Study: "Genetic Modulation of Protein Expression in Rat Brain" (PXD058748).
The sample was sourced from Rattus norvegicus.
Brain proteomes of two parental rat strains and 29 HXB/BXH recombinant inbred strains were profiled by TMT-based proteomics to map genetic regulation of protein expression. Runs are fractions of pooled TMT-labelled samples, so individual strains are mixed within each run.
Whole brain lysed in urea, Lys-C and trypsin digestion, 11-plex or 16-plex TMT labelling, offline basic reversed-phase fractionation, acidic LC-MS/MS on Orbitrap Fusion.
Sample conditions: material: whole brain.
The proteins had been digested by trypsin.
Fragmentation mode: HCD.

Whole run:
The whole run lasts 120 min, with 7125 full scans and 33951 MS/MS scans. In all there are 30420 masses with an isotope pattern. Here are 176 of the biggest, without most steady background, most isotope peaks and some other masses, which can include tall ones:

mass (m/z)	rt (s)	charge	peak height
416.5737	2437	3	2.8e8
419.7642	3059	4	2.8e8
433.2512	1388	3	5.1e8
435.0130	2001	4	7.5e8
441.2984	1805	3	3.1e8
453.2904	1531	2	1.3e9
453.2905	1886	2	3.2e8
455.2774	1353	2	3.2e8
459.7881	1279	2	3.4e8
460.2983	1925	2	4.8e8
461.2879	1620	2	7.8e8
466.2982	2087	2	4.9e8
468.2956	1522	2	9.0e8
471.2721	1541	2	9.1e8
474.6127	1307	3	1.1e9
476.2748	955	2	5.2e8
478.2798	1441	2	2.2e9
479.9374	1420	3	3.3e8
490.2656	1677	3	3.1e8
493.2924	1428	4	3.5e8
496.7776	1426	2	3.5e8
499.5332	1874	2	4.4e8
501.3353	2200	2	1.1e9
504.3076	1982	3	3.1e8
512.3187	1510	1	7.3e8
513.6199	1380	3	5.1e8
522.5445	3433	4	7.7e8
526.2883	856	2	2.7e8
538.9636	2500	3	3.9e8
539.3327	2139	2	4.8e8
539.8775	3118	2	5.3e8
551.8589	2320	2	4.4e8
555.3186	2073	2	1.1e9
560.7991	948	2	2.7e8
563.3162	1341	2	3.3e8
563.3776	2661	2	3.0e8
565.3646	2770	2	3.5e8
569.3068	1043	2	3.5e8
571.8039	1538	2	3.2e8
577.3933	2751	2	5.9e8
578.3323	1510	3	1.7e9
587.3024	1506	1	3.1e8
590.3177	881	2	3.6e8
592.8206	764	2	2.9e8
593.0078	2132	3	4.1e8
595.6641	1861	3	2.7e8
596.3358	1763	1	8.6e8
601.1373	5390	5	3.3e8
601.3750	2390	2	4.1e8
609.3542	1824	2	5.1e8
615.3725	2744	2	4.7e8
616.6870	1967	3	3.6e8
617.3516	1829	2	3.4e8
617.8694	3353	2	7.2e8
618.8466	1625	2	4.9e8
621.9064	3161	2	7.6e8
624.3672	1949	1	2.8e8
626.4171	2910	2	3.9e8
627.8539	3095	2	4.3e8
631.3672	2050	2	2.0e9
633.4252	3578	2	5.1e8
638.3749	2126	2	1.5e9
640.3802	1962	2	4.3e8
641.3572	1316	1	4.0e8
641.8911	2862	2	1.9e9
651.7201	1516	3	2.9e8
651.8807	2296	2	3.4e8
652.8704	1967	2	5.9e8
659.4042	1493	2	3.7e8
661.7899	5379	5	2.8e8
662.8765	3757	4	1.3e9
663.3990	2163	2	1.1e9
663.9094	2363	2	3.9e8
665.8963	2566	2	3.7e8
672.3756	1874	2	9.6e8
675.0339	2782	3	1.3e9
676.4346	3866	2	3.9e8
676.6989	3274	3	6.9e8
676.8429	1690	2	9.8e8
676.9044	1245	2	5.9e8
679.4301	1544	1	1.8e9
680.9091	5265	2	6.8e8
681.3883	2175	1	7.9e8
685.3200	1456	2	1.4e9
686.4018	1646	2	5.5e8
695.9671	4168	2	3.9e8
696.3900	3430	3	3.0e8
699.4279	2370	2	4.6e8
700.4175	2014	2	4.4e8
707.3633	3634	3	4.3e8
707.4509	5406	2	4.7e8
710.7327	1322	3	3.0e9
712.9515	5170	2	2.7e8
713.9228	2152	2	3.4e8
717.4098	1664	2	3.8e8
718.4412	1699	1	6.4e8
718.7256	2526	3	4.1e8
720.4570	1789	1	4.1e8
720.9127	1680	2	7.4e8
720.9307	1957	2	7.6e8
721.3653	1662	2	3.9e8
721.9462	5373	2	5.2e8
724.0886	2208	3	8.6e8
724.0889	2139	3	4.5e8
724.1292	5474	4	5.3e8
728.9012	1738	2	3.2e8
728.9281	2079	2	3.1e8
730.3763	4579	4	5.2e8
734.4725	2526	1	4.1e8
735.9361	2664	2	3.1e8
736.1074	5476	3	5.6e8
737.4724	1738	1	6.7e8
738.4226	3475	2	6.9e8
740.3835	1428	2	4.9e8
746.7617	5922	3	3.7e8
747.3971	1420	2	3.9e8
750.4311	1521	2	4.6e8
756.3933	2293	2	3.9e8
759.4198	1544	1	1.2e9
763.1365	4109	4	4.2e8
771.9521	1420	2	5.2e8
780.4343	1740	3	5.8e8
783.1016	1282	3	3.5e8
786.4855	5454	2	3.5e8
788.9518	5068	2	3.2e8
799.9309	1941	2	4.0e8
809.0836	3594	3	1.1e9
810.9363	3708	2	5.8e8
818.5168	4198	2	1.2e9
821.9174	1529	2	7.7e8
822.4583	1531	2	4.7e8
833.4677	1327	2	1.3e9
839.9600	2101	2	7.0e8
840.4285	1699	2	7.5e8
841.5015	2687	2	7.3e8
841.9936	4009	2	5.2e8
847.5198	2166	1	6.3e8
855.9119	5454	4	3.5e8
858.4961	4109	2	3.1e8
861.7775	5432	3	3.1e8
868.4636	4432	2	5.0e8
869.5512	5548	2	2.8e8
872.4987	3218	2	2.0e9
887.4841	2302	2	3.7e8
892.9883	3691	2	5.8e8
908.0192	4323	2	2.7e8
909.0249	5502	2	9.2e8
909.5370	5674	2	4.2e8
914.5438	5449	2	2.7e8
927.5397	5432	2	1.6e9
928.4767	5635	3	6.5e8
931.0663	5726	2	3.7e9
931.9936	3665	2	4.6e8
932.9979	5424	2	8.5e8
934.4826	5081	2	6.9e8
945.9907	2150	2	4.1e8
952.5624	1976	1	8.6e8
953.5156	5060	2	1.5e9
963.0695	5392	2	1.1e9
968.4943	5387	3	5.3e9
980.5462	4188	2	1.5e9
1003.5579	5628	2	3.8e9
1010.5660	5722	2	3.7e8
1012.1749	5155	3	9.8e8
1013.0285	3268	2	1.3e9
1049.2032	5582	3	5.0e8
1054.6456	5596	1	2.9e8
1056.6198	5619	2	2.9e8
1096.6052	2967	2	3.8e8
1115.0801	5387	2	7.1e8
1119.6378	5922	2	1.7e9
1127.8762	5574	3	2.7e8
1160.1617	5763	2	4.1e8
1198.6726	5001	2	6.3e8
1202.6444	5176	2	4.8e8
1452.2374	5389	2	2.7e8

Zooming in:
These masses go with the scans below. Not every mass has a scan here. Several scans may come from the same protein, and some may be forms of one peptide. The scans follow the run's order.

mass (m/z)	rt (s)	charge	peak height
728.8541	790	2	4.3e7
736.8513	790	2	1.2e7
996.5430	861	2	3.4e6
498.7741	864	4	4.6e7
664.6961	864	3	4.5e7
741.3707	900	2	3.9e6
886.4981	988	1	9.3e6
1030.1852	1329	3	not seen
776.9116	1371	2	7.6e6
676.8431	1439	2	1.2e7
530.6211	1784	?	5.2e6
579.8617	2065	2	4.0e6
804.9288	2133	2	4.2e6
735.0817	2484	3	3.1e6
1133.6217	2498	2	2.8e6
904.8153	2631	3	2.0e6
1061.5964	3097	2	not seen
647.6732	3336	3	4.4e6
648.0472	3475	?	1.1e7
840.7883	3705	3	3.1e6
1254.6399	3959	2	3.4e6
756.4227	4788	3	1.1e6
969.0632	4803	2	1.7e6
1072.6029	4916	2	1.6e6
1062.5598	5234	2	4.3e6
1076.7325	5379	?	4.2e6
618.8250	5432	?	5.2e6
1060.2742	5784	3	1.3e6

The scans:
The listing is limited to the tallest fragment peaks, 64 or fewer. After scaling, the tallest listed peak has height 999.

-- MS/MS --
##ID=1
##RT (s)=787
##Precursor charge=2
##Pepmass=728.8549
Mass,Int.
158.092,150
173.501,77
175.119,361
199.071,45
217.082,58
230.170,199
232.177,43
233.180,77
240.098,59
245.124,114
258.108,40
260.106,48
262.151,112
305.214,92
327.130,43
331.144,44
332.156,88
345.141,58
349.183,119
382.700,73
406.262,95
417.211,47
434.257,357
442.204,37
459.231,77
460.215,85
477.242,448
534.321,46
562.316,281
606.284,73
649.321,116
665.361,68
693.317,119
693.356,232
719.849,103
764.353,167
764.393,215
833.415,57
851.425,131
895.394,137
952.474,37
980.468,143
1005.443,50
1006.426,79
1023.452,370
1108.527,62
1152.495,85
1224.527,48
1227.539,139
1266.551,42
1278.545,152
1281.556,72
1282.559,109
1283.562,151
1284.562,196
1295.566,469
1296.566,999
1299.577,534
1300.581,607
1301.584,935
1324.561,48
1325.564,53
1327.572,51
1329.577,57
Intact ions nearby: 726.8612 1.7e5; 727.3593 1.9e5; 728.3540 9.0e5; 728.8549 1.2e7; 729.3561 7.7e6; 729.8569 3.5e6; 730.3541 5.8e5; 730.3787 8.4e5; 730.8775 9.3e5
Candidate sequences:
* (tmtpro)-EQMASEQSSR [99%]
Source protein: Saccharopine dehydrogenase-like oxidoreductase (Sccpdh, Q6AY30)
Ions assigned: 158.09 = y1-NH3, 175.12 = y1, 199.07 = internal-SE-H2O, 217.08 = internal-SE, 240.10 = internal-EQ-H2O, 245.12 = y2-NH3, 258.11 = internal-EQ, 260.11 = internal-QM, 262.15 = y2, 305.21 = tag ion, 327.13 = internal-SEQ-H2O, 331.14 = internal-QMA, 332.16 = y3-NH3, 345.14 = internal-SEQ, 349.18 = y3, 406.26 = a1, 434.26 = b1, 459.23 = y4-H2O, 460.22 = y4-NH3, 477.24 = y4, 534.32 = a2, 562.32 = b2, 606.28 = y5, 665.36 = a3, 693.32 = y6, 693.36 = b3, 719.85 = parent-H2O++, 764.35 = y7, 764.39 = b4, 833.42 = b5-H2O, 851.43 = b5, 895.39 = y8, 952.47 = a6, 980.47 = b6, 1005.44 = y9-H2O, 1006.43 = y9-NH3, 1023.45 = y9, 1108.53 = b7

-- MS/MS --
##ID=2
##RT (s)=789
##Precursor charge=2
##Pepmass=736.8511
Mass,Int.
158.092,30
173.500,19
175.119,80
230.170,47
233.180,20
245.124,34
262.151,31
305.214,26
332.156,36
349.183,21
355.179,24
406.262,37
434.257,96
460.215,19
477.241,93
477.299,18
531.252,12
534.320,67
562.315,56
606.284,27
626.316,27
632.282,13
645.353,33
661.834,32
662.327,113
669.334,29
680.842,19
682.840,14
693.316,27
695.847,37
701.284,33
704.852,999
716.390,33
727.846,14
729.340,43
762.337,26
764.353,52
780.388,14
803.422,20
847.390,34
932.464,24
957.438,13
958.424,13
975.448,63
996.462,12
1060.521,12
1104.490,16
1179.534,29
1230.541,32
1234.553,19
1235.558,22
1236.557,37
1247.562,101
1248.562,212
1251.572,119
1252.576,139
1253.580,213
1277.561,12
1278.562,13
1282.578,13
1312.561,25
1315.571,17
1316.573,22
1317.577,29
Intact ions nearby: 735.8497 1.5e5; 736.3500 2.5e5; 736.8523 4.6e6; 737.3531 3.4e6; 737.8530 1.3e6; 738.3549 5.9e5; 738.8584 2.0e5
Compared with scan 1, this peptide measures about 15.99 Da heavier. Recurring here: that scan's b2, y1, y2, y3, y4, y5, y6 and y7. Shifted by that mass: that scan's b4 to 780.39, b6 to 996.46.
Candidate sequences:
* (tmtpro)-EQM(ox)ASEQSSR [99%]
Source protein: Saccharopine dehydrogenase-like oxidoreductase (Sccpdh, Q6AY30)
Ions assigned: 158.09 = y1-NH3, 175.12 = y1, 245.12 = y2-NH3, 262.15 = y2, 305.21 = tag ion, 332.16 = y3-NH3, 349.18 = y3, 406.26 = a1, 434.26 = b1, 460.22 = y4-NH3, 477.24 = y4, 534.32 = a2, 562.32 = b2, 606.28 = y5, 645.35 = b3-CH4SO, 693.32 = y6, 704.85 = parent-CH4SO++, 716.39 = b4-CH4SO, 727.85 = parent-H2O++, 764.35 = y7, 780.39 = b4, 803.42 = b5-CH4SO, 847.39 = y8-CH4SO, 932.46 = b6-CH4SO, 975.45 = y9-CH4SO, 996.46 = b6, 1060.52 = b7-CH4SO

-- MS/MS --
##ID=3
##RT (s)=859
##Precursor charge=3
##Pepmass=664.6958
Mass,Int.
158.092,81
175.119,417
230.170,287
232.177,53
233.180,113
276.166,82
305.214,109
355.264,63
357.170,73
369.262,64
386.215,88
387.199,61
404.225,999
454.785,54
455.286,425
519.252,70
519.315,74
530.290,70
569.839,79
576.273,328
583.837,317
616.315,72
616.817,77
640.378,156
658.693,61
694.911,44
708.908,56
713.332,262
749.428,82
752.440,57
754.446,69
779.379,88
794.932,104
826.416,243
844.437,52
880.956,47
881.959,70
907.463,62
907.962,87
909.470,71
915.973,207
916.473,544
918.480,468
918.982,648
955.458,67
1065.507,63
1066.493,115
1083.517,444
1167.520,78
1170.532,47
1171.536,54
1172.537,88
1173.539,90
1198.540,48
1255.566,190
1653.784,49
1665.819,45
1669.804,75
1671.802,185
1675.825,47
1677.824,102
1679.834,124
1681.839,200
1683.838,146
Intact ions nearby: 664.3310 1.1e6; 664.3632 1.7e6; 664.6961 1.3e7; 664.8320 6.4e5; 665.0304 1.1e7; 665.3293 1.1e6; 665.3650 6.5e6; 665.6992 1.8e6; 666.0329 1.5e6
Candidate sequences:
* (tmtpro)-K(tmtpro)GDQELHGDQTR [99%]
Source protein: Cell adhesion molecule 3 (Cadm3, Q1WIM3)
Ions assigned: 158.09 = y1-NH3, 175.12 = y1, 276.17 = y2, 305.21 = tag ion, 357.17 = y6++, 369.26 = b1++, 386.22 = y3-H2O, 387.20 = y3-NH3, 404.23 = y3, 455.29 = b3++, 519.25 = y4, 519.32 = b4++, 576.27 = y5, 583.84 = b5++, 640.38 = b6++, 658.69 = parent-H2O+++, 708.91 = b7++, 713.33 = y6, 794.93 = b9++, 826.42 = y7, 955.46 = y8, 1065.51 = y9-H2O, 1066.49 = y9-NH3, 1083.52 = y9, 1198.54 = y10, 1255.57 = y11

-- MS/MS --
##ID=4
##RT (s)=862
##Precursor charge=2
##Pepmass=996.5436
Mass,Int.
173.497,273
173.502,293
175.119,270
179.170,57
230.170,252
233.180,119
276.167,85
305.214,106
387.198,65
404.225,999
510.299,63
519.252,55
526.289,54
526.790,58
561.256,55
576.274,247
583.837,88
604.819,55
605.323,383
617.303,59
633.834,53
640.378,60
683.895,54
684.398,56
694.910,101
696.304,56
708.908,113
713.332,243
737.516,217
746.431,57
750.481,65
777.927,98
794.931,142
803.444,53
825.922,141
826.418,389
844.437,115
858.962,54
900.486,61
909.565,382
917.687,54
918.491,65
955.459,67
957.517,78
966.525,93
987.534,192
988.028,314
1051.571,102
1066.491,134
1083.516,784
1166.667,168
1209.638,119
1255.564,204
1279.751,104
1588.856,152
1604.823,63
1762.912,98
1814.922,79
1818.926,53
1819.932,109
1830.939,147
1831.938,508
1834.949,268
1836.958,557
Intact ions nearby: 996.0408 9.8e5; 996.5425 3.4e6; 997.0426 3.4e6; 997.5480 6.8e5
The same neutral mass as scan 3, at another charge and at about the same time. The peaks in common include scan 3's y3, y4, y5, y6, y7, y8, y9 and y11.
Candidate sequences:
* (tmtpro)-K(tmtpro)GDQELHGDQTR [99%]
Source protein: Cell adhesion molecule 3 (Cadm3, Q1WIM3)
Ions assigned: 175.12 = y1, 276.17 = y2, 305.21 = tag ion, 387.20 = y3-NH3, 404.23 = y3, 519.25 = y4, 576.27 = y5, 640.38 = b6++, 696.30 = y6-NH3, 708.91 = b7++, 713.33 = y6, 737.52 = b1, 794.93 = b9++, 826.42 = y7, 858.96 = b10++, 900.49 = b11-H2O++, 909.57 = b3, 955.46 = y8, 987.53 = parent-H2O++, 988.03 = parent-NH3++, 1066.49 = y9-NH3, 1083.52 = y9, 1166.67 = b5, 1255.56 = y11, 1279.75 = b6, 1588.86 = b9

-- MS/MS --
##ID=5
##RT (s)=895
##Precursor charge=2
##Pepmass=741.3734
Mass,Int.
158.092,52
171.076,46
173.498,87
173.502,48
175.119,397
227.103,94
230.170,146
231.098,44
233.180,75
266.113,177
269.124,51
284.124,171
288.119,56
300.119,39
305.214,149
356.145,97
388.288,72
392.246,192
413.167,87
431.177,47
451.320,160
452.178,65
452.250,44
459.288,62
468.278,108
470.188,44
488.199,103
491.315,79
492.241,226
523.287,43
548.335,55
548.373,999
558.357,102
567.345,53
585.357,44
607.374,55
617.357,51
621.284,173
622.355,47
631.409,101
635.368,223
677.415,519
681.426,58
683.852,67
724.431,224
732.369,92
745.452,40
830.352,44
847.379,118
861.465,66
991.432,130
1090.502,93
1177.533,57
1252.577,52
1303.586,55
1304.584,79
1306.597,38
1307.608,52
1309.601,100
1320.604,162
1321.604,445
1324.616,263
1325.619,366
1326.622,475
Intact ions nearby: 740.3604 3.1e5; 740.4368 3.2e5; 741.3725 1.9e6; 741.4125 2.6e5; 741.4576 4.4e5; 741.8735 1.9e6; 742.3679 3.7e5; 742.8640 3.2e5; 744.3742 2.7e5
Candidate sequences:
* (tmtpro)-SVGSPEESTER [99%]
Source protein: Nuclear receptor coactivator 7 (Ncoa7, F1LWN1)
Ions assigned: 158.09 = y1-NH3, 175.12 = y1, 305.21 = tag ion, 356.15 = internal-PEE, 392.25 = b1, 491.32 = b2, 492.24 = y4, 548.34 = b3, 607.37 = a4, 617.36 = b4-H2O, 621.28 = y5, 635.37 = b4, 732.37 = parent-H2O++, 830.35 = y7-NH3, 847.38 = y7, 861.47 = b6, 991.43 = y9, 1090.50 = y10

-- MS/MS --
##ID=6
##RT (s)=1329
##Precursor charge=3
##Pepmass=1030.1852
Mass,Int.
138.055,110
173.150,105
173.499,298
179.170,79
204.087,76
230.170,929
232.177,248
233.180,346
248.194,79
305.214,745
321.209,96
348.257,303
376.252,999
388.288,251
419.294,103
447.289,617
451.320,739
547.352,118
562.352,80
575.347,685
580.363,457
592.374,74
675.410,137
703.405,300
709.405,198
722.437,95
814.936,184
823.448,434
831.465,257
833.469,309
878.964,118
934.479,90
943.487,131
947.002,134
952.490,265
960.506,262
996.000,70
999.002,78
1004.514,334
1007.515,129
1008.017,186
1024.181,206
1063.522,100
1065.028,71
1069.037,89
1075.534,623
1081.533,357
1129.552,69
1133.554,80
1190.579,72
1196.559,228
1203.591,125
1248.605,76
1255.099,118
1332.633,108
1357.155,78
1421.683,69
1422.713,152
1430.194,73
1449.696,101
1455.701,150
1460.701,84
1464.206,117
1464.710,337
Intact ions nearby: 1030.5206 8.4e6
Candidate sequences:
* (tmtpro)-AAQQQEDQEQK(tmtpro)DEENEEK(tmtpro) [99%]
Source protein: Immunoglobulin-binding protein 1 (Igbp1, O08836)
Ions assigned: 305.21 = tag ion, 348.26 = a1, 376.25 = b1, 419.29 = a2, 447.29 = b2, 451.32 = y1, 547.35 = a3, 562.35 = y2-H2O, 575.35 = b3, 580.36 = y2, 675.41 = a4, 703.41 = b4, 709.41 = y3, 814.94 = y8++, 823.45 = y4, 831.47 = b5, 878.96 = y9++, 934.48 = y5-H2O, 943.49 = y10++, 947.00 = b11++, 952.49 = y5, 960.51 = b6, 996.00 = b12-NH3++, 999.00 = y11-NH3++, 1004.51 = b12++, 1007.52 = y11++, 1008.02 = y11++ M+1, 1024.18 = parent-H2O+++, 1063.52 = y6-H2O, 1065.03 = y12++, 1069.04 = b13++, 1075.53 = b7, 1081.53 = y6, 1129.55 = y13++, 1133.55 = b14++, 1190.58 = b15++, 1196.56 = y7, 1203.59 = b8, 1248.61 = y15-H2O++, 1255.10 = b16++, 1332.63 = b9, 1357.16 = y17++, 1460.70 = b10

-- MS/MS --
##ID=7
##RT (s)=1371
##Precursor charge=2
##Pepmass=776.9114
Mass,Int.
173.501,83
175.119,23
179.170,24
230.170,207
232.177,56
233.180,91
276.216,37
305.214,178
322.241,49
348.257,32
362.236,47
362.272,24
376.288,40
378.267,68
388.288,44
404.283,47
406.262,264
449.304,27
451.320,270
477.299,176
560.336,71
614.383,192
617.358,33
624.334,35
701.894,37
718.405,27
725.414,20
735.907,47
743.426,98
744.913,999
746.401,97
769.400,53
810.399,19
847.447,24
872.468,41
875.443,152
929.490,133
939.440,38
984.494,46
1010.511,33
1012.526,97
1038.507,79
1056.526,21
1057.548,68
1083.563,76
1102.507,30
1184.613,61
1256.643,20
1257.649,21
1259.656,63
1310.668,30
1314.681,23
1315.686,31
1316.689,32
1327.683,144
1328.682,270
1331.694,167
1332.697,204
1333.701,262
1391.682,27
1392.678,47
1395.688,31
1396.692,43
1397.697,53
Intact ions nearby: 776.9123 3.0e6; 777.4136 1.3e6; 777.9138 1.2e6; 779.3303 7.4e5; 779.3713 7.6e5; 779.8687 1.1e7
Candidate sequences:
* (tmtpro)-TAM(ox)GEEYK(tmtpro) [99%]
Source protein: Tryptophan--tRNA ligase, cytoplasmic (Wars1, Q6P7B0)
Ions assigned: 305.21 = tag ion, 378.27 = a1, 406.26 = b1, 449.30 = a2, 451.32 = y1, 477.30 = b2, 560.34 = b3-CH4SO, 614.38 = y2, 617.36 = b4-CH4SO, 624.33 = b3, 725.41 = y3-H2O, 743.43 = y3, 744.91 = parent-CH4SO++, 746.40 = b5-CH4SO, 810.40 = b5, 872.47 = y4, 875.44 = b6-CH4SO, 929.49 = y5, 939.44 = b6, 1012.53 = y6-CH4SO, 1038.51 = b7-CH4SO, 1083.56 = y7-CH4SO, 1102.51 = b7

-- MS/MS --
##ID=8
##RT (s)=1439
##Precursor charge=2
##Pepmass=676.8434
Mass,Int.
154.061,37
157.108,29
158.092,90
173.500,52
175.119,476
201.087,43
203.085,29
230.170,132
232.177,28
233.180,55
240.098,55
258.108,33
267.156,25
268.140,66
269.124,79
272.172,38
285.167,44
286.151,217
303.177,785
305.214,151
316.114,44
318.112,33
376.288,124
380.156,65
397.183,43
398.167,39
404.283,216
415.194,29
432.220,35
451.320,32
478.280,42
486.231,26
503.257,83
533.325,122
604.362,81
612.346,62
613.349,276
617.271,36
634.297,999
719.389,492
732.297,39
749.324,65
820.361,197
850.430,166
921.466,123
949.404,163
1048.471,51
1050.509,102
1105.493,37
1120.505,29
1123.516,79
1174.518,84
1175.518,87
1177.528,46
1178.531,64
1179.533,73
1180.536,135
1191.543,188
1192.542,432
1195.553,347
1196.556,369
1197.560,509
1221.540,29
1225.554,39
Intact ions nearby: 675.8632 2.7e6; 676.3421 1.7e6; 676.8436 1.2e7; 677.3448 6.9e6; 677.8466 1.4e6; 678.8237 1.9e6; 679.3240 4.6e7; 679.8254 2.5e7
Candidate sequences:
* (tmtpro)-VEADMAEQR [99%]
Source protein: Small ribosomal subunit protein uS5m (Mrps5, D3ZYT2)
Ions assigned: 157.11 = y1-H2O, 158.09 = y1-NH3, 175.12 = y1, 201.09 = internal-EA, 203.09 = internal-MA, 240.10 = internal-EQ-H2O, 258.11 = internal-EQ, 285.17 = y2-H2O, 286.15 = y2-NH3, 303.18 = y2, 305.21 = tag ion, 316.11 = internal-EAD, 318.11 = internal-ADM, 376.29 = a1, 404.28 = b1, 415.19 = y3-NH3, 432.22 = y3, 486.23 = y4-NH3, 503.26 = y4, 533.33 = b2, 604.36 = b3, 617.27 = y5-NH3, 634.30 = y5, 719.39 = b4, 732.30 = y6-NH3, 749.32 = y6, 820.36 = y7, 850.43 = b5, 921.47 = b6, 949.40 = y8, 1050.51 = b7

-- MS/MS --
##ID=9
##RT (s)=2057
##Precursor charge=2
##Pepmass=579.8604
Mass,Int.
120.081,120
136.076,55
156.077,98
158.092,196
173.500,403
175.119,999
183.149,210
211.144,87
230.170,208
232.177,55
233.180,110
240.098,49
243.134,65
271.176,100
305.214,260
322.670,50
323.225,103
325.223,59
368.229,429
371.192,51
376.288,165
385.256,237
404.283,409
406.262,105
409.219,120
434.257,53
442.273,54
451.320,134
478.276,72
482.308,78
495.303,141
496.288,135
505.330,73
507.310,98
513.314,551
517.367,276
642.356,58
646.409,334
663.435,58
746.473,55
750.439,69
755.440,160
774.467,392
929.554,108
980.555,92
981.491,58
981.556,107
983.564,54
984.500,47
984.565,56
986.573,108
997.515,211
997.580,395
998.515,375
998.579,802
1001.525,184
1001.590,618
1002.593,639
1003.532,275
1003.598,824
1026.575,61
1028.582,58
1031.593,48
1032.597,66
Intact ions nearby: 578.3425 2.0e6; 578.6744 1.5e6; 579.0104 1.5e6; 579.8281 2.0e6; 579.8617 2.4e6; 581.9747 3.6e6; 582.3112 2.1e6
Candidate sequences:
* (tmtpro)-VIEQPIR [85%]
Source protein: Symplekin scaffold protein (Sympk, A0A0G2K1E5)
Ions assigned: 158.09 = y1-NH3, 175.12 = y1, 271.18 = y2-NH3, 305.21 = tag ion, 368.23 = y3-NH3, 371.19 = internal-IEQ, 376.29 = a1, 385.26 = y3, 404.28 = b1, 495.30 = y4-H2O, 496.29 = y4-NH3, 513.31 = y4, 517.37 = b2, 642.36 = y5, 646.41 = b3, 746.47 = a4, 755.44 = y6, 774.47 = b4

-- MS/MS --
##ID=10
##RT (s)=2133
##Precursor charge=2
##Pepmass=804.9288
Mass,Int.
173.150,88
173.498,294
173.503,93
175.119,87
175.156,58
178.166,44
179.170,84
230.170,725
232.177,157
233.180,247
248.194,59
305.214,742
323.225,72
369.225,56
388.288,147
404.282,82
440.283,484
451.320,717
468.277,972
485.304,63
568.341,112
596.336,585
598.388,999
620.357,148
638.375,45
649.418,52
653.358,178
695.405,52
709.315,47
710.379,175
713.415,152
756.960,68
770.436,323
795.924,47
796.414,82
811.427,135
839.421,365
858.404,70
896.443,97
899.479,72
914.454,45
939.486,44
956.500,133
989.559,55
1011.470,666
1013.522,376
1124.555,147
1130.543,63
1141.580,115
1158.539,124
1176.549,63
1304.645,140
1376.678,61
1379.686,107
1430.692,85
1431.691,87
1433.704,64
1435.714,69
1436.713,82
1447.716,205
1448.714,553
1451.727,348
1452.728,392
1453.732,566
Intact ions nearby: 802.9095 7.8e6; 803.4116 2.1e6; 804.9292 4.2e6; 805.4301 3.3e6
Candidate sequences:
* (tmtpro)-YQGGEGDFK(tmtpro) [99%]
Source protein: Claudin 10 (Predicted), isoform CRA_a (Cldn10, A6HUG9)
Ions assigned: 305.21 = tag ion, 440.28 = a1, 451.32 = y1, 468.28 = b1, 568.34 = a2, 596.34 = b2, 598.39 = y2, 653.36 = b3, 695.41 = y3-H2O, 710.38 = b4, 713.42 = y3, 770.44 = y4, 795.92 = parent-H2O++, 796.41 = parent-NH3++, 811.43 = a5, 839.42 = b5, 896.44 = b6, 899.48 = y5, 956.50 = y6, 1011.47 = b7, 1013.52 = y7, 1124.56 = y8-NH3, 1130.54 = a8, 1141.58 = y8, 1158.54 = b8

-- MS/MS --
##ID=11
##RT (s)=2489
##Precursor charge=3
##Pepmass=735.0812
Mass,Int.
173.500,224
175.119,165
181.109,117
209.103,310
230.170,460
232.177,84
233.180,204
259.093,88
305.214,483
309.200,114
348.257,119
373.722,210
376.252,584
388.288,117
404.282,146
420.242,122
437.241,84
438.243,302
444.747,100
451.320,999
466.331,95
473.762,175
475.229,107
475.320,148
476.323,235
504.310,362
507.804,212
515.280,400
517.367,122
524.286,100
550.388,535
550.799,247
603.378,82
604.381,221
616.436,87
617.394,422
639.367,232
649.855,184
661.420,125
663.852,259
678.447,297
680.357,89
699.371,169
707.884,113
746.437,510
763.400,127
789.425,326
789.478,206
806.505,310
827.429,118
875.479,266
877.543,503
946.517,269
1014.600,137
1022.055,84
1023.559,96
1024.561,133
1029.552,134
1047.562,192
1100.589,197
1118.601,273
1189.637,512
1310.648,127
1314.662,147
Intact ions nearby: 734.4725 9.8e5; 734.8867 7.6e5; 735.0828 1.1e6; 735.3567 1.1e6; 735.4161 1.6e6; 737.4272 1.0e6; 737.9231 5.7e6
Candidate sequences:
* (tmtpro)-AQLEEATAAHAQQVK(tmtpro) [99%]
Source protein: Ciliary rootlet coiled-coil, rootletin (Crocc, A0A8I5ZN13)
Ions assigned: 181.11 = internal-AH-CO, 209.10 = internal-AH, 259.09 = internal-EE, 305.21 = tag ion, 348.26 = a1, 376.25 = b1, 451.32 = y1, 504.31 = b2, 507.80 = y6++, 550.39 = y2, 617.39 = b3, 661.42 = y3-NH3, 663.85 = b10++, 678.45 = y3, 699.37 = b11++, 746.44 = b4, 763.40 = b12++, 789.48 = y4-NH3, 806.51 = y4, 827.43 = b13++, 875.48 = b5, 877.54 = y5, 946.52 = b6, 1014.60 = y6, 1029.55 = b7-H2O, 1047.56 = b7, 1100.59 = b8-H2O, 1118.60 = b8, 1189.64 = b9

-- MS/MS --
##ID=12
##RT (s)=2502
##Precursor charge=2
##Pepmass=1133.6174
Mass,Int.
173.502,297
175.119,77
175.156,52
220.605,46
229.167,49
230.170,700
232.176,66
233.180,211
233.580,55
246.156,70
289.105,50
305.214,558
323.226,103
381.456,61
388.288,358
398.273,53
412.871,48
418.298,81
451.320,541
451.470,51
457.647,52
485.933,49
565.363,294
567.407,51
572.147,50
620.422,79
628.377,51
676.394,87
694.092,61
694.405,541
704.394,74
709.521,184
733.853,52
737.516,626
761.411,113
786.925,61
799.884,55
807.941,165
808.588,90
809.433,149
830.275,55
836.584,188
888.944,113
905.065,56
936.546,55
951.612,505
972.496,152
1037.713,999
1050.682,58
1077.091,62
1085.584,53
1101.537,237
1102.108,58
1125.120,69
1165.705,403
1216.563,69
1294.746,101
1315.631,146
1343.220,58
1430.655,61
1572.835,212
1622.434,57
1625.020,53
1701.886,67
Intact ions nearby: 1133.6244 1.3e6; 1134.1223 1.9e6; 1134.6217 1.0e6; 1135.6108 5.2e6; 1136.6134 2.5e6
Candidate sequences:
* (tmtpro)-K(tmtpro)VDVDEYDENK(tmtpro) [99%]
Source protein: Actin-related protein 2/3 complex subunit 5 (Arpc5, Q4KLF8)
Ions assigned: 305.21 = tag ion, 451.32 = y1, 565.36 = y2, 676.39 = y3-H2O, 694.41 = y3, 709.52 = a1, 737.52 = b1, 786.93 = b8++, 808.59 = a2, 809.43 = y4, 836.58 = b2, 951.61 = b3, 972.50 = y5, 1050.68 = b4, 1101.54 = y6, 1165.71 = b5, 1216.56 = y7, 1294.75 = b6, 1315.63 = y8, 1430.66 = y9, 1572.84 = b8, 1701.89 = b9

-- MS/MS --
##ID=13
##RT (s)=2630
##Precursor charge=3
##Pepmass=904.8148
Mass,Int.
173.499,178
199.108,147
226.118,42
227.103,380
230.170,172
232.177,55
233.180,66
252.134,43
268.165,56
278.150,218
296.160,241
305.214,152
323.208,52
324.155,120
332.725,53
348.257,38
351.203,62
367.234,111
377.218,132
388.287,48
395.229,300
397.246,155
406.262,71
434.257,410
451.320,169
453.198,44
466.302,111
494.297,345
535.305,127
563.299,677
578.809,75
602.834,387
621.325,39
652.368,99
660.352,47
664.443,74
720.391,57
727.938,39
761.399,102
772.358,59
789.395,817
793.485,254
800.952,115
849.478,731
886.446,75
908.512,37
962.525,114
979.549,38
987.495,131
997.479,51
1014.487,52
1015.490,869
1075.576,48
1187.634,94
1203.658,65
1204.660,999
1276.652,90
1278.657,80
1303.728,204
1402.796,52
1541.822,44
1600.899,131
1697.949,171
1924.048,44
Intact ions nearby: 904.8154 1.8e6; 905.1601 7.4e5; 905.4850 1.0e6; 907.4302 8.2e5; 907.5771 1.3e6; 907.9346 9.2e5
Candidate sequences:
* (tmtpro)-EEPEPEPPTVVPQADEGRK(tmtpro) [99%]
Source protein: Nonsense-mediated mRNA decay factor (Smg5, E9PU03)
Ions assigned: 199.11 = internal-PT, 226.12 = internal-PQ, 227.10 = internal-EP, 278.15 = internal-PPT-H2O, 296.16 = internal-PPT, 305.21 = tag ion, 324.16 = internal-PEP, 332.73 = y3++, 395.23 = internal-PPTV, 397.25 = y4++, 406.26 = a1, 434.26 = b1, 451.32 = y1, 453.20 = internal-EPEP, 494.30 = internal-PPTVV, 535.31 = a2, 563.30 = b2, 602.83 = y8++, 621.33 = internal-PEPPTV, 652.37 = y9++, 660.35 = b3, 664.44 = y3, 761.40 = a4, 789.40 = b4, 793.49 = y4, 800.95 = y12++, 849.48 = y13++, 886.45 = b5, 908.51 = y5, 962.53 = y15++, 979.55 = y6, 987.50 = a6, 997.48 = b6-H2O, 1015.49 = b6, 1075.58 = y17++, 1187.63 = y8-NH3, 1204.66 = y8, 1303.73 = y9, 1402.80 = y10, 1600.90 = y12, 1697.95 = y13, 1924.05 = y15

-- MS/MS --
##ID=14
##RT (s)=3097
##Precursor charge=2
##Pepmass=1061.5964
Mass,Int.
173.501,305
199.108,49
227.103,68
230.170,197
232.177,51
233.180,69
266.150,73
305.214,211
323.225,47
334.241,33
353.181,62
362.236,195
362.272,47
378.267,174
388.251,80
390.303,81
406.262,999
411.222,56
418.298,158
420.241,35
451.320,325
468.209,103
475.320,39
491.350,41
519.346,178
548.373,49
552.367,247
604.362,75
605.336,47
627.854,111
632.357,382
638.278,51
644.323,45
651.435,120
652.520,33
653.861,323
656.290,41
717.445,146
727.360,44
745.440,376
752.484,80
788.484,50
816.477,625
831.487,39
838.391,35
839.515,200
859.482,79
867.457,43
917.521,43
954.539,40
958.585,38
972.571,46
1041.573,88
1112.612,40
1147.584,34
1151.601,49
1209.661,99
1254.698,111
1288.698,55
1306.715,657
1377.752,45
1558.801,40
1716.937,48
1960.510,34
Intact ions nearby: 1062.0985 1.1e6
Candidate sequences:
* (tmtpro)-TPELAPPASDSTVTK(tmtpro) [99%]
Source protein: Serine/threonine-protein kinase N2 (Pkn2, O08874)
Ions assigned: 199.11 = internal-PE-CO, 227.10 = internal-PE, 266.15 = internal-APP, 305.21 = tag ion, 353.18 = internal-PPAS, 378.27 = a1, 406.26 = b1, 411.22 = internal-PELA, 451.32 = y1, 468.21 = internal-PPASD, 475.32 = a2, 552.37 = y2, 604.36 = a3, 605.34 = y9++, 632.36 = b3, 651.44 = y3, 653.86 = y10++, 717.45 = a4, 745.44 = b4, 752.48 = y4, 788.48 = a5, 816.48 = b5, 839.52 = y5, 954.54 = y6, 1041.57 = y7, 1112.61 = y8, 1209.66 = y9, 1288.70 = y10-H2O, 1306.72 = y10, 1377.75 = y11, 1716.94 = y14

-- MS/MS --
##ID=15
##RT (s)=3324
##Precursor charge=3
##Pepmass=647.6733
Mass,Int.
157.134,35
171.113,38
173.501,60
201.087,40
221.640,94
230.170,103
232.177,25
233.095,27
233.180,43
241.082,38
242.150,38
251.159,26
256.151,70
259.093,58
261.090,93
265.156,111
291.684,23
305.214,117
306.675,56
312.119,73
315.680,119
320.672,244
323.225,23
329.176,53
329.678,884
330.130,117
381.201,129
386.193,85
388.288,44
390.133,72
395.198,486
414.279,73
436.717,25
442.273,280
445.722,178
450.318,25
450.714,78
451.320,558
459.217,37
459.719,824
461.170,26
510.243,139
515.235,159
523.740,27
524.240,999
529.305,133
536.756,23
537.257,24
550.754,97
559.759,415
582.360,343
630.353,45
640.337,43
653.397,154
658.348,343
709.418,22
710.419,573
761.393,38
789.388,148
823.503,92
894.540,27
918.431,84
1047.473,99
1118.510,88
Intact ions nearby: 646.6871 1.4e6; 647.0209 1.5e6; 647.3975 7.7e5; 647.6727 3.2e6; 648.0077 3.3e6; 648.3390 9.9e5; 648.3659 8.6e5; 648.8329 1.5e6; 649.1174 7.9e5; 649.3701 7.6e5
Candidate sequences:
* (tmtpro)-HSEMEEAIGAMK(tmtpro) [99%]
Source protein: Serine/threonine-protein kinase MRCK beta (Cdc42bpb, Q7TT49)
Ions assigned: 171.11 = internal-IG, 201.09 = internal-EA, 221.64 = b1++, 233.10 = internal-EM-CO, 241.08 = internal-EE-H2O, 242.15 = internal-AIG, 256.15 = b2-H2O++, 259.09 = internal-EE, 261.09 = internal-EM, 265.16 = b2++, 291.68 = y2++, 305.21 = tag ion, 312.12 = internal-EEA-H2O, 320.67 = b3-H2O++, 329.68 = b3++, 330.13 = internal-EEA, 386.19 = b4-H2O++, 390.13 = internal-EME, 395.20 = b4++, 414.28 = a1, 442.27 = b1, 450.71 = b5-H2O++, 451.32 = y1, 459.72 = b5++, 461.17 = internal-MEEA, 515.24 = b6-H2O++, 524.24 = b6++, 529.31 = b2, 550.75 = b7-H2O++, 559.76 = b7++, 582.36 = y2, 630.35 = a3, 640.34 = b3-H2O, 653.40 = y3, 658.35 = b3, 710.42 = y4, 761.39 = a4, 789.39 = b4, 823.50 = y5, 894.54 = y6, 918.43 = b5, 1047.47 = b6, 1118.51 = b7

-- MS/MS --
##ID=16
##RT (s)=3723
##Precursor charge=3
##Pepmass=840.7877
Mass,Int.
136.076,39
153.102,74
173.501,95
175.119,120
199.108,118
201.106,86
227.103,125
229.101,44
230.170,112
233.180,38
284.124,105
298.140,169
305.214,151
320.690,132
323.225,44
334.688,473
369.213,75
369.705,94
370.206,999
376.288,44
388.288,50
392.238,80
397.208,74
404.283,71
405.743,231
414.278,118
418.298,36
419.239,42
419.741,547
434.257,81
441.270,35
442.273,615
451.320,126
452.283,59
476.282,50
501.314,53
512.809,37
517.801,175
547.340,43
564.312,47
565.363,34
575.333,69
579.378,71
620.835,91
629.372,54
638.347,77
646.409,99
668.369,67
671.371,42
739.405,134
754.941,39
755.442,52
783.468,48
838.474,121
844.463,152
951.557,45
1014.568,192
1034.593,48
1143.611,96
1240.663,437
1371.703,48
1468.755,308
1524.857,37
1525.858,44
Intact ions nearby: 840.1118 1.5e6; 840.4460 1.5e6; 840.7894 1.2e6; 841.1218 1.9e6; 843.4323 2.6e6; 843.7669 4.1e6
Candidate sequences:
* (tmtpro)-HPEAVLTPMPEGLSQQQVVR [99%]
Source protein: Rho guanine nucleotide exchange factor 10 (Arhgef10, A6IWD5)
Ions assigned: 175.12 = y1, 199.11 = internal-TP, 201.11 = internal-PM-CO, 227.10 = internal-PE, 229.10 = internal-PM, 284.12 = internal-PEG, 298.14 = internal-PEA, 305.21 = tag ion, 334.69 = b3++, 370.21 = b4++, 397.21 = internal-PEAV, 414.28 = a1, 419.74 = b5++, 442.27 = b1, 476.28 = b6++, 501.31 = y4, 517.80 = b7-H2O++, 575.33 = b8++, 620.84 = y11++, 629.37 = y5, 668.37 = b3, 739.41 = b4, 838.47 = b5, 844.46 = y7, 951.56 = b6, 1014.57 = y9, 1034.59 = b7-H2O, 1143.61 = y10, 1240.66 = y11, 1371.70 = y12, 1468.76 = y13

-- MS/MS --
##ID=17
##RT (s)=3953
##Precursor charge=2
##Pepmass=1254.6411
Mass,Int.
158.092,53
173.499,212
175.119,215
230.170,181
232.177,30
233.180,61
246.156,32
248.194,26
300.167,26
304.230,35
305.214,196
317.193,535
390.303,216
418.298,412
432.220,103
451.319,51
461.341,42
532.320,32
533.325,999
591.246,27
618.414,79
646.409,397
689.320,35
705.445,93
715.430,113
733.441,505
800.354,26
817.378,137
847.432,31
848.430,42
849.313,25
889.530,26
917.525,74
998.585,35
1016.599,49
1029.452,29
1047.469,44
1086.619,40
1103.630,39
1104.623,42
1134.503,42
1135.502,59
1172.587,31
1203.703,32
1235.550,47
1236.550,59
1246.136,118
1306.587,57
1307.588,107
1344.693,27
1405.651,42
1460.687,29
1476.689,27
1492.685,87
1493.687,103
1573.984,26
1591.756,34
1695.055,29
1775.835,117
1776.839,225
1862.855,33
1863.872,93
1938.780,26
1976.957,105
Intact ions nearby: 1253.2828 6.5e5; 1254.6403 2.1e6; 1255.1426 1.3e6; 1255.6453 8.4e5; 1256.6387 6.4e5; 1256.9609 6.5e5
Candidate sequences:
* (tmtpro)-LDLSPSVSVATSTEQQEDAAR [99%]
Source protein: Serine/threonine-protein kinase MRCK beta (Cdc42bpb, Q7TT49)
Ions assigned: 158.09 = y1-NH3, 175.12 = y1, 246.16 = y2, 300.17 = y3-NH3, 305.21 = tag ion, 317.19 = y3, 390.30 = a1, 418.30 = b1, 432.22 = y4, 533.33 = b2, 618.41 = a3, 646.41 = b3, 689.32 = y6, 705.45 = a4, 715.43 = b4-H2O, 733.44 = b4, 800.35 = y7-NH3, 817.38 = y7, 889.53 = a6, 917.53 = b6, 998.59 = b7-H2O, 1016.60 = b7, 1029.45 = y9-H2O, 1047.47 = y9, 1103.63 = b8, 1134.50 = y10, 1135.50 = y10 M+1, 1235.55 = y11, 1236.55 = y11 M+1, 1246.14 = parent-NH3++, 1306.59 = y12, 1405.65 = y13, 1492.69 = y14, 1493.69 = y14 M+1, 1591.76 = y15, 1775.84 = y17, 1776.84 = y17 M+1, 1862.86 = y18

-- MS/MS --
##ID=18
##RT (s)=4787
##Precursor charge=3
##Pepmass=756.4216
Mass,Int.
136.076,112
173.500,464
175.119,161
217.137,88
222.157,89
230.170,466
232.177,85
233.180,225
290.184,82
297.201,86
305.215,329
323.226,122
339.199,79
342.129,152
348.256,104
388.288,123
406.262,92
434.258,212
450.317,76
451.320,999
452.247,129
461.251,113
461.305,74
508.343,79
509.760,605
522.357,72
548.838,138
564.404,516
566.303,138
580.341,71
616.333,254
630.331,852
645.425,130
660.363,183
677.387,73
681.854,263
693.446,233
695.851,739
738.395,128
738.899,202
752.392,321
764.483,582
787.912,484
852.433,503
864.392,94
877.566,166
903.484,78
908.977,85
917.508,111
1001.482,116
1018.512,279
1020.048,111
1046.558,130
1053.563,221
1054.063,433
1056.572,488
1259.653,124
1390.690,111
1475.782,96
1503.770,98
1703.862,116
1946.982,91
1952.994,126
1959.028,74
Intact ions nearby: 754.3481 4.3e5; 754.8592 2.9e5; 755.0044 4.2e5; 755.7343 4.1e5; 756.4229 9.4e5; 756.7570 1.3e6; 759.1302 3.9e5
Candidate sequences:
* (tmtpro)-ESRPEDLQMIAELK(tmtpro) [99%]
Source protein: Family with sequence similarity 184, member A (Fam184a, A0A8I5ZS46)
Ions assigned: 305.22 = tag ion, 339.20 = b3++, 342.13 = internal-PED, 406.26 = a1, 434.26 = b1, 451.32 = y1, 452.25 = b5++, 509.76 = b6++, 564.40 = y2, 566.30 = b7++, 630.33 = b8++, 660.36 = b3-NH3, 677.39 = b3, 693.45 = y3, 695.85 = b9++, 738.90 = y10-NH3++, 752.39 = b10++, 764.48 = y4, 787.91 = b11++, 852.43 = b12++, 877.57 = y5, 903.48 = b5, 908.98 = b13++, 917.51 = y13++, 1001.48 = b6-NH3, 1018.51 = b6, 1259.65 = b8, 1390.69 = b9, 1475.78 = a10, 1503.77 = b10, 1703.86 = b12

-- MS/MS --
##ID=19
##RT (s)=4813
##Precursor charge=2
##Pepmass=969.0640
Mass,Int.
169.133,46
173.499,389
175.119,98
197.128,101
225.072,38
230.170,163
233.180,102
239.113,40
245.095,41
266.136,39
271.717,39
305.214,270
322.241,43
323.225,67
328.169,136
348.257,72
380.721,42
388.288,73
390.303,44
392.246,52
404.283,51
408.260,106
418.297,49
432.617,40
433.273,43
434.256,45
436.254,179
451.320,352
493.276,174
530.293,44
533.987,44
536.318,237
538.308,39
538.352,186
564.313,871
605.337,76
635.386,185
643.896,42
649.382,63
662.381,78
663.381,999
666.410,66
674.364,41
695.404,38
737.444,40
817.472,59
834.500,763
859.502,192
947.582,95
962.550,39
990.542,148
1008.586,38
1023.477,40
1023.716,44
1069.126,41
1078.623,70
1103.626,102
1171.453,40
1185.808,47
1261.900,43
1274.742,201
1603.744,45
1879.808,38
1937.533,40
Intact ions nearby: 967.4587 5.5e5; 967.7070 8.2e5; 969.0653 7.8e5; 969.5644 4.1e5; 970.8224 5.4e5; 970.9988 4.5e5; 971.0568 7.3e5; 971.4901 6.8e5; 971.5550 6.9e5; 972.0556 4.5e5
Candidate sequences:
* (tmtpro)-MGAVPVMIPAQSK(tmtpro) [99%]
Source protein: Coxsackievirus and adenovirus receptor homolog (Cxadr, Q9R066)
Ions assigned: 169.13 = internal-VP-CO, 197.13 = internal-VP, 305.21 = tag ion, 328.17 = internal-PVM, 408.26 = a1, 436.25 = b1, 451.32 = y1, 493.28 = b2, 536.32 = a3, 538.31 = internal-PVMIP, 538.35 = y2, 564.31 = b3, 635.39 = a4, 649.38 = y3-NH3, 663.38 = b4, 666.41 = y3, 737.44 = y4, 817.47 = y5-NH3, 834.50 = y5, 859.50 = b6, 947.58 = y6, 962.55 = a7, 990.54 = b7, 1078.62 = y7, 1103.63 = b8, 1274.74 = y9

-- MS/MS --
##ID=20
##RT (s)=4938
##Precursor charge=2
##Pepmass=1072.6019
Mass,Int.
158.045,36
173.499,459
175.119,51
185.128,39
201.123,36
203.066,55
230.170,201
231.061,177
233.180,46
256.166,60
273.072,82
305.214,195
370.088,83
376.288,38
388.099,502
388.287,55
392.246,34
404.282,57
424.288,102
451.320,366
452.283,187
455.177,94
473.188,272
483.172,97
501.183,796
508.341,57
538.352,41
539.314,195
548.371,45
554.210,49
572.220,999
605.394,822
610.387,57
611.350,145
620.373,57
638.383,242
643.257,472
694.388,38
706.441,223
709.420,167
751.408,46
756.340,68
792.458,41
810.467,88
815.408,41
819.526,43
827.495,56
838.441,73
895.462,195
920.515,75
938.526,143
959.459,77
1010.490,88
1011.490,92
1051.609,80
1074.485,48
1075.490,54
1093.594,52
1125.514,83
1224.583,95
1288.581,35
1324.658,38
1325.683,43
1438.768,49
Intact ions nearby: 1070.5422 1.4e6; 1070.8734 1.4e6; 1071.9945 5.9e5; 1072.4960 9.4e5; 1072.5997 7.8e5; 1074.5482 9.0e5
Candidate sequences:
* (tmtpro)-FSVATQIC(cam)NITPGK(tmtpro) [99%]
Source protein: Kininogen 1 (Kng2, Q5PQU1) (or a close relative)
Ions assigned: 305.21 = tag ion, 424.29 = a1, 451.32 = y1, 452.28 = b1, 508.34 = y2, 539.31 = b2, 605.39 = y3, 610.39 = a3, 620.37 = b3-H2O, 638.38 = b3, 706.44 = y4, 709.42 = b4, 792.46 = b5-H2O, 810.47 = b5, 819.53 = y5, 920.52 = b6-H2O, 938.53 = b6, 1051.61 = b7, 1093.59 = y7, 1325.68 = b9, 1438.77 = b10

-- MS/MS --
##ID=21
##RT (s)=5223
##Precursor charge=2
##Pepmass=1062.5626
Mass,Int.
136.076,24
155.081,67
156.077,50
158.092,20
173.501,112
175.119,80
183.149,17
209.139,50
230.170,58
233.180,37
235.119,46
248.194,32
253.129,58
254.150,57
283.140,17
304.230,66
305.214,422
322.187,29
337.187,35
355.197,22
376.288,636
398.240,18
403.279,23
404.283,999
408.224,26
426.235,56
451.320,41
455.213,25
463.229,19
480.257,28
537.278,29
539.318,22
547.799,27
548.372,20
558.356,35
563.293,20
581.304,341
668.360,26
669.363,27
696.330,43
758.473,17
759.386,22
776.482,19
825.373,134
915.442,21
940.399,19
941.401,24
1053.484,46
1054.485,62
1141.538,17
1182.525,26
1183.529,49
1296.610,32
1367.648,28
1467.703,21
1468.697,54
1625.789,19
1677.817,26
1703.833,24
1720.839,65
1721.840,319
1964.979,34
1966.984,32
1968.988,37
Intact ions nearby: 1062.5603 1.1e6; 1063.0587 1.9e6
Candidate sequences:
* (tmtpro)-VPGVTAIELDEDTGTFR [99%]
Source protein: RNA-binding protein FXR1 (A0ABK0LNT8)
Ions assigned: 155.08 = internal-PG, 158.09 = y1-NH3, 175.12 = y1, 254.15 = internal-PGV, 305.21 = tag ion, 322.19 = y2, 355.20 = internal-PGVT, 376.29 = a1, 404.28 = b1, 426.24 = internal-PGVTA, 463.23 = y4-NH3, 480.26 = y4, 539.32 = internal-PGVTAI, 558.36 = b3, 563.29 = y5-H2O, 581.30 = y5, 696.33 = y6, 758.47 = b5, 825.37 = y7, 940.40 = y8, 1053.48 = y9, 1182.53 = y10, 1467.70 = y13, 1720.84 = y16

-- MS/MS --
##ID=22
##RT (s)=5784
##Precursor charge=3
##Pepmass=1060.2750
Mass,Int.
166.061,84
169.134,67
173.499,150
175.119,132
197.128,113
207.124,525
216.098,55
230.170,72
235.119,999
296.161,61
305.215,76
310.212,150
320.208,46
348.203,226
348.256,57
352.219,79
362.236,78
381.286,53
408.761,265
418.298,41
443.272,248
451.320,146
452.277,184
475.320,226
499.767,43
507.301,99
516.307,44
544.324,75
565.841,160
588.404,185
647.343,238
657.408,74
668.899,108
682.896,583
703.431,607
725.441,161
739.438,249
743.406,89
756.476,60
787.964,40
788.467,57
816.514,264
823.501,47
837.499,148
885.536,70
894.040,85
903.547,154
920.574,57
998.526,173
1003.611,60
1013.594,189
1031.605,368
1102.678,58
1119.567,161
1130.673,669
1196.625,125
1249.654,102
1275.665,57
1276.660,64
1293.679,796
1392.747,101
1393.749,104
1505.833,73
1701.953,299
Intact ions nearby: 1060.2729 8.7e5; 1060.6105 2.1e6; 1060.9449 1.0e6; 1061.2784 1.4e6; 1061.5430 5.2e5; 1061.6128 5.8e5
Candidate sequences:
* (tmtpro)-GIIDLSQVPHLPVLVPPTPGTPATAIDR [99%]
Source protein: Nuclear receptor co-repressor 2 (Ncor2, A0A0G2JU91)
Ions assigned: 169.13 = internal-VP-CO, 175.12 = y1, 197.13 = internal-VP, 207.12 = internal-PH-CO, 216.10 = internal-SQ, 235.12 = internal-PH, 296.16 = internal-PPT, 305.22 = tag ion, 310.21 = internal-LPV, 348.20 = internal-PHL, 362.24 = b1, 475.32 = b2, 499.77 = y10++, 544.32 = internal-PHLPV, 588.40 = b3, 647.34 = y13++, 657.41 = internal-PHLPVL, 682.90 = b10++, 703.43 = b4, 739.44 = b11++, 743.41 = y7, 787.96 = b12++, 788.47 = b12++ M+1, 816.51 = b5, 837.50 = b13++, 885.54 = b6-H2O, 894.04 = b14++, 903.55 = b6, 998.53 = y10, 1003.61 = a7, 1013.59 = b7-H2O, 1031.61 = b7, 1102.68 = a8, 1130.67 = b8, 1196.63 = y12, 1275.67 = y13-H2O, 1276.66 = y13-NH3, 1293.68 = y13, 1392.75 = y14, 1393.75 = y14 M+1, 1505.83 = y15, 1701.95 = y17

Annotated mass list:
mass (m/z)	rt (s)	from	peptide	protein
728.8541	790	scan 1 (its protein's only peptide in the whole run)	(tmtpro)-EQMASEQSSR	Sccpdh (rests on one peptide)
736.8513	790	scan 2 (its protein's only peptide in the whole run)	(tmtpro)-EQM(ox)ASEQSSR	Sccpdh (rests on one peptide)
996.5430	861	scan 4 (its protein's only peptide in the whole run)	(tmtpro)-K(tmtpro)GDQELHGDQTR	Cadm3 (rests on one peptide)
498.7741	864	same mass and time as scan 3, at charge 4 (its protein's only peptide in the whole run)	(tmtpro)-K(tmtpro)GDQELHGDQTR	Cadm3 (rests on one peptide)
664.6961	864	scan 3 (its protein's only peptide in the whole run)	(tmtpro)-K(tmtpro)GDQELHGDQTR	Cadm3 (rests on one peptide)
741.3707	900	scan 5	(tmtpro)-SVGSPEESTER	Ncoa7
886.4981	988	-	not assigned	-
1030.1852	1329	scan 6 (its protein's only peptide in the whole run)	(tmtpro)-AAQQQEDQEQK(tmtpro)DEENEEK(tmtpro)	Igbp1 (rests on one peptide)
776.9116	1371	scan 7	(tmtpro)-TAM(ox)GEEYK(tmtpro)	Wars1
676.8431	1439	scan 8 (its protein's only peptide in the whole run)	(tmtpro)-VEADMAEQR	Mrps5 (rests on one peptide)
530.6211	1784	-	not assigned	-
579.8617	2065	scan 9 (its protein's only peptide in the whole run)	(tmtpro)-VIEQPIR	Sympk (rests on one peptide)
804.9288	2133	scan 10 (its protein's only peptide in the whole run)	(tmtpro)-YQGGEGDFK(tmtpro)	Cldn10 (rests on one peptide)
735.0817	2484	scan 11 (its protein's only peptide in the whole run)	(tmtpro)-AQLEEATAAHAQQVK(tmtpro)	Crocc (rests on one peptide)
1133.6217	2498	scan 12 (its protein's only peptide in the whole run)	(tmtpro)-K(tmtpro)VDVDEYDENK(tmtpro)	Arpc5 (rests on one peptide)
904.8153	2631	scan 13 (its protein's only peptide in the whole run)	(tmtpro)-EEPEPEPPTVVPQADEGRK(tmtpro)	Smg5 (rests on one peptide)
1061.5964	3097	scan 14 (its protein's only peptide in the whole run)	(tmtpro)-TPELAPPASDSTVTK(tmtpro)	Pkn2 (rests on one peptide)
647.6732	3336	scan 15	(tmtpro)-HSEMEEAIGAMK(tmtpro)	Cdc42bpb
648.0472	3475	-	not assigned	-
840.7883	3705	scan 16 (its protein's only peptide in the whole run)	(tmtpro)-HPEAVLTPMPEGLSQQQVVR	Arhgef10 (rests on one peptide)
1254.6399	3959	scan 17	(tmtpro)-LDLSPSVSVATSTEQQEDAAR	Cdc42bpb
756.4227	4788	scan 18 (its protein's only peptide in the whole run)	(tmtpro)-ESRPEDLQMIAELK(tmtpro)	Fam184a (rests on one peptide)
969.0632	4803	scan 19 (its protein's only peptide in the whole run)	(tmtpro)-MGAVPVMIPAQSK(tmtpro)	Cxadr (rests on one peptide)
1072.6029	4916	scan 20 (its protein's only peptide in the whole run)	(tmtpro)-FSVATQIC(cam)NITPGK(tmtpro)	Kng2 (or a close relative) (rests on one peptide)
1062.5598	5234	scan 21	(tmtpro)-VPGVTAIELDEDTGTFR	RNA-binding protein FXR1 (A0ABK0LNT8)
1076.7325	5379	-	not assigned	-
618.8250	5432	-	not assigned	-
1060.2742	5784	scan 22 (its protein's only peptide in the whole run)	(tmtpro)-GIIDLSQVPHLPVLVPPTPGTPATAIDR	Ncor2 (rests on one peptide)

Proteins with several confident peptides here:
- Scans 15 and 17: 2 peptides of Serine/threonine-protein kinase MRCK beta (Cdc42bpb, Q7TT49). These scans cover residues 748-759 and 981-1001 of its 1713 residues.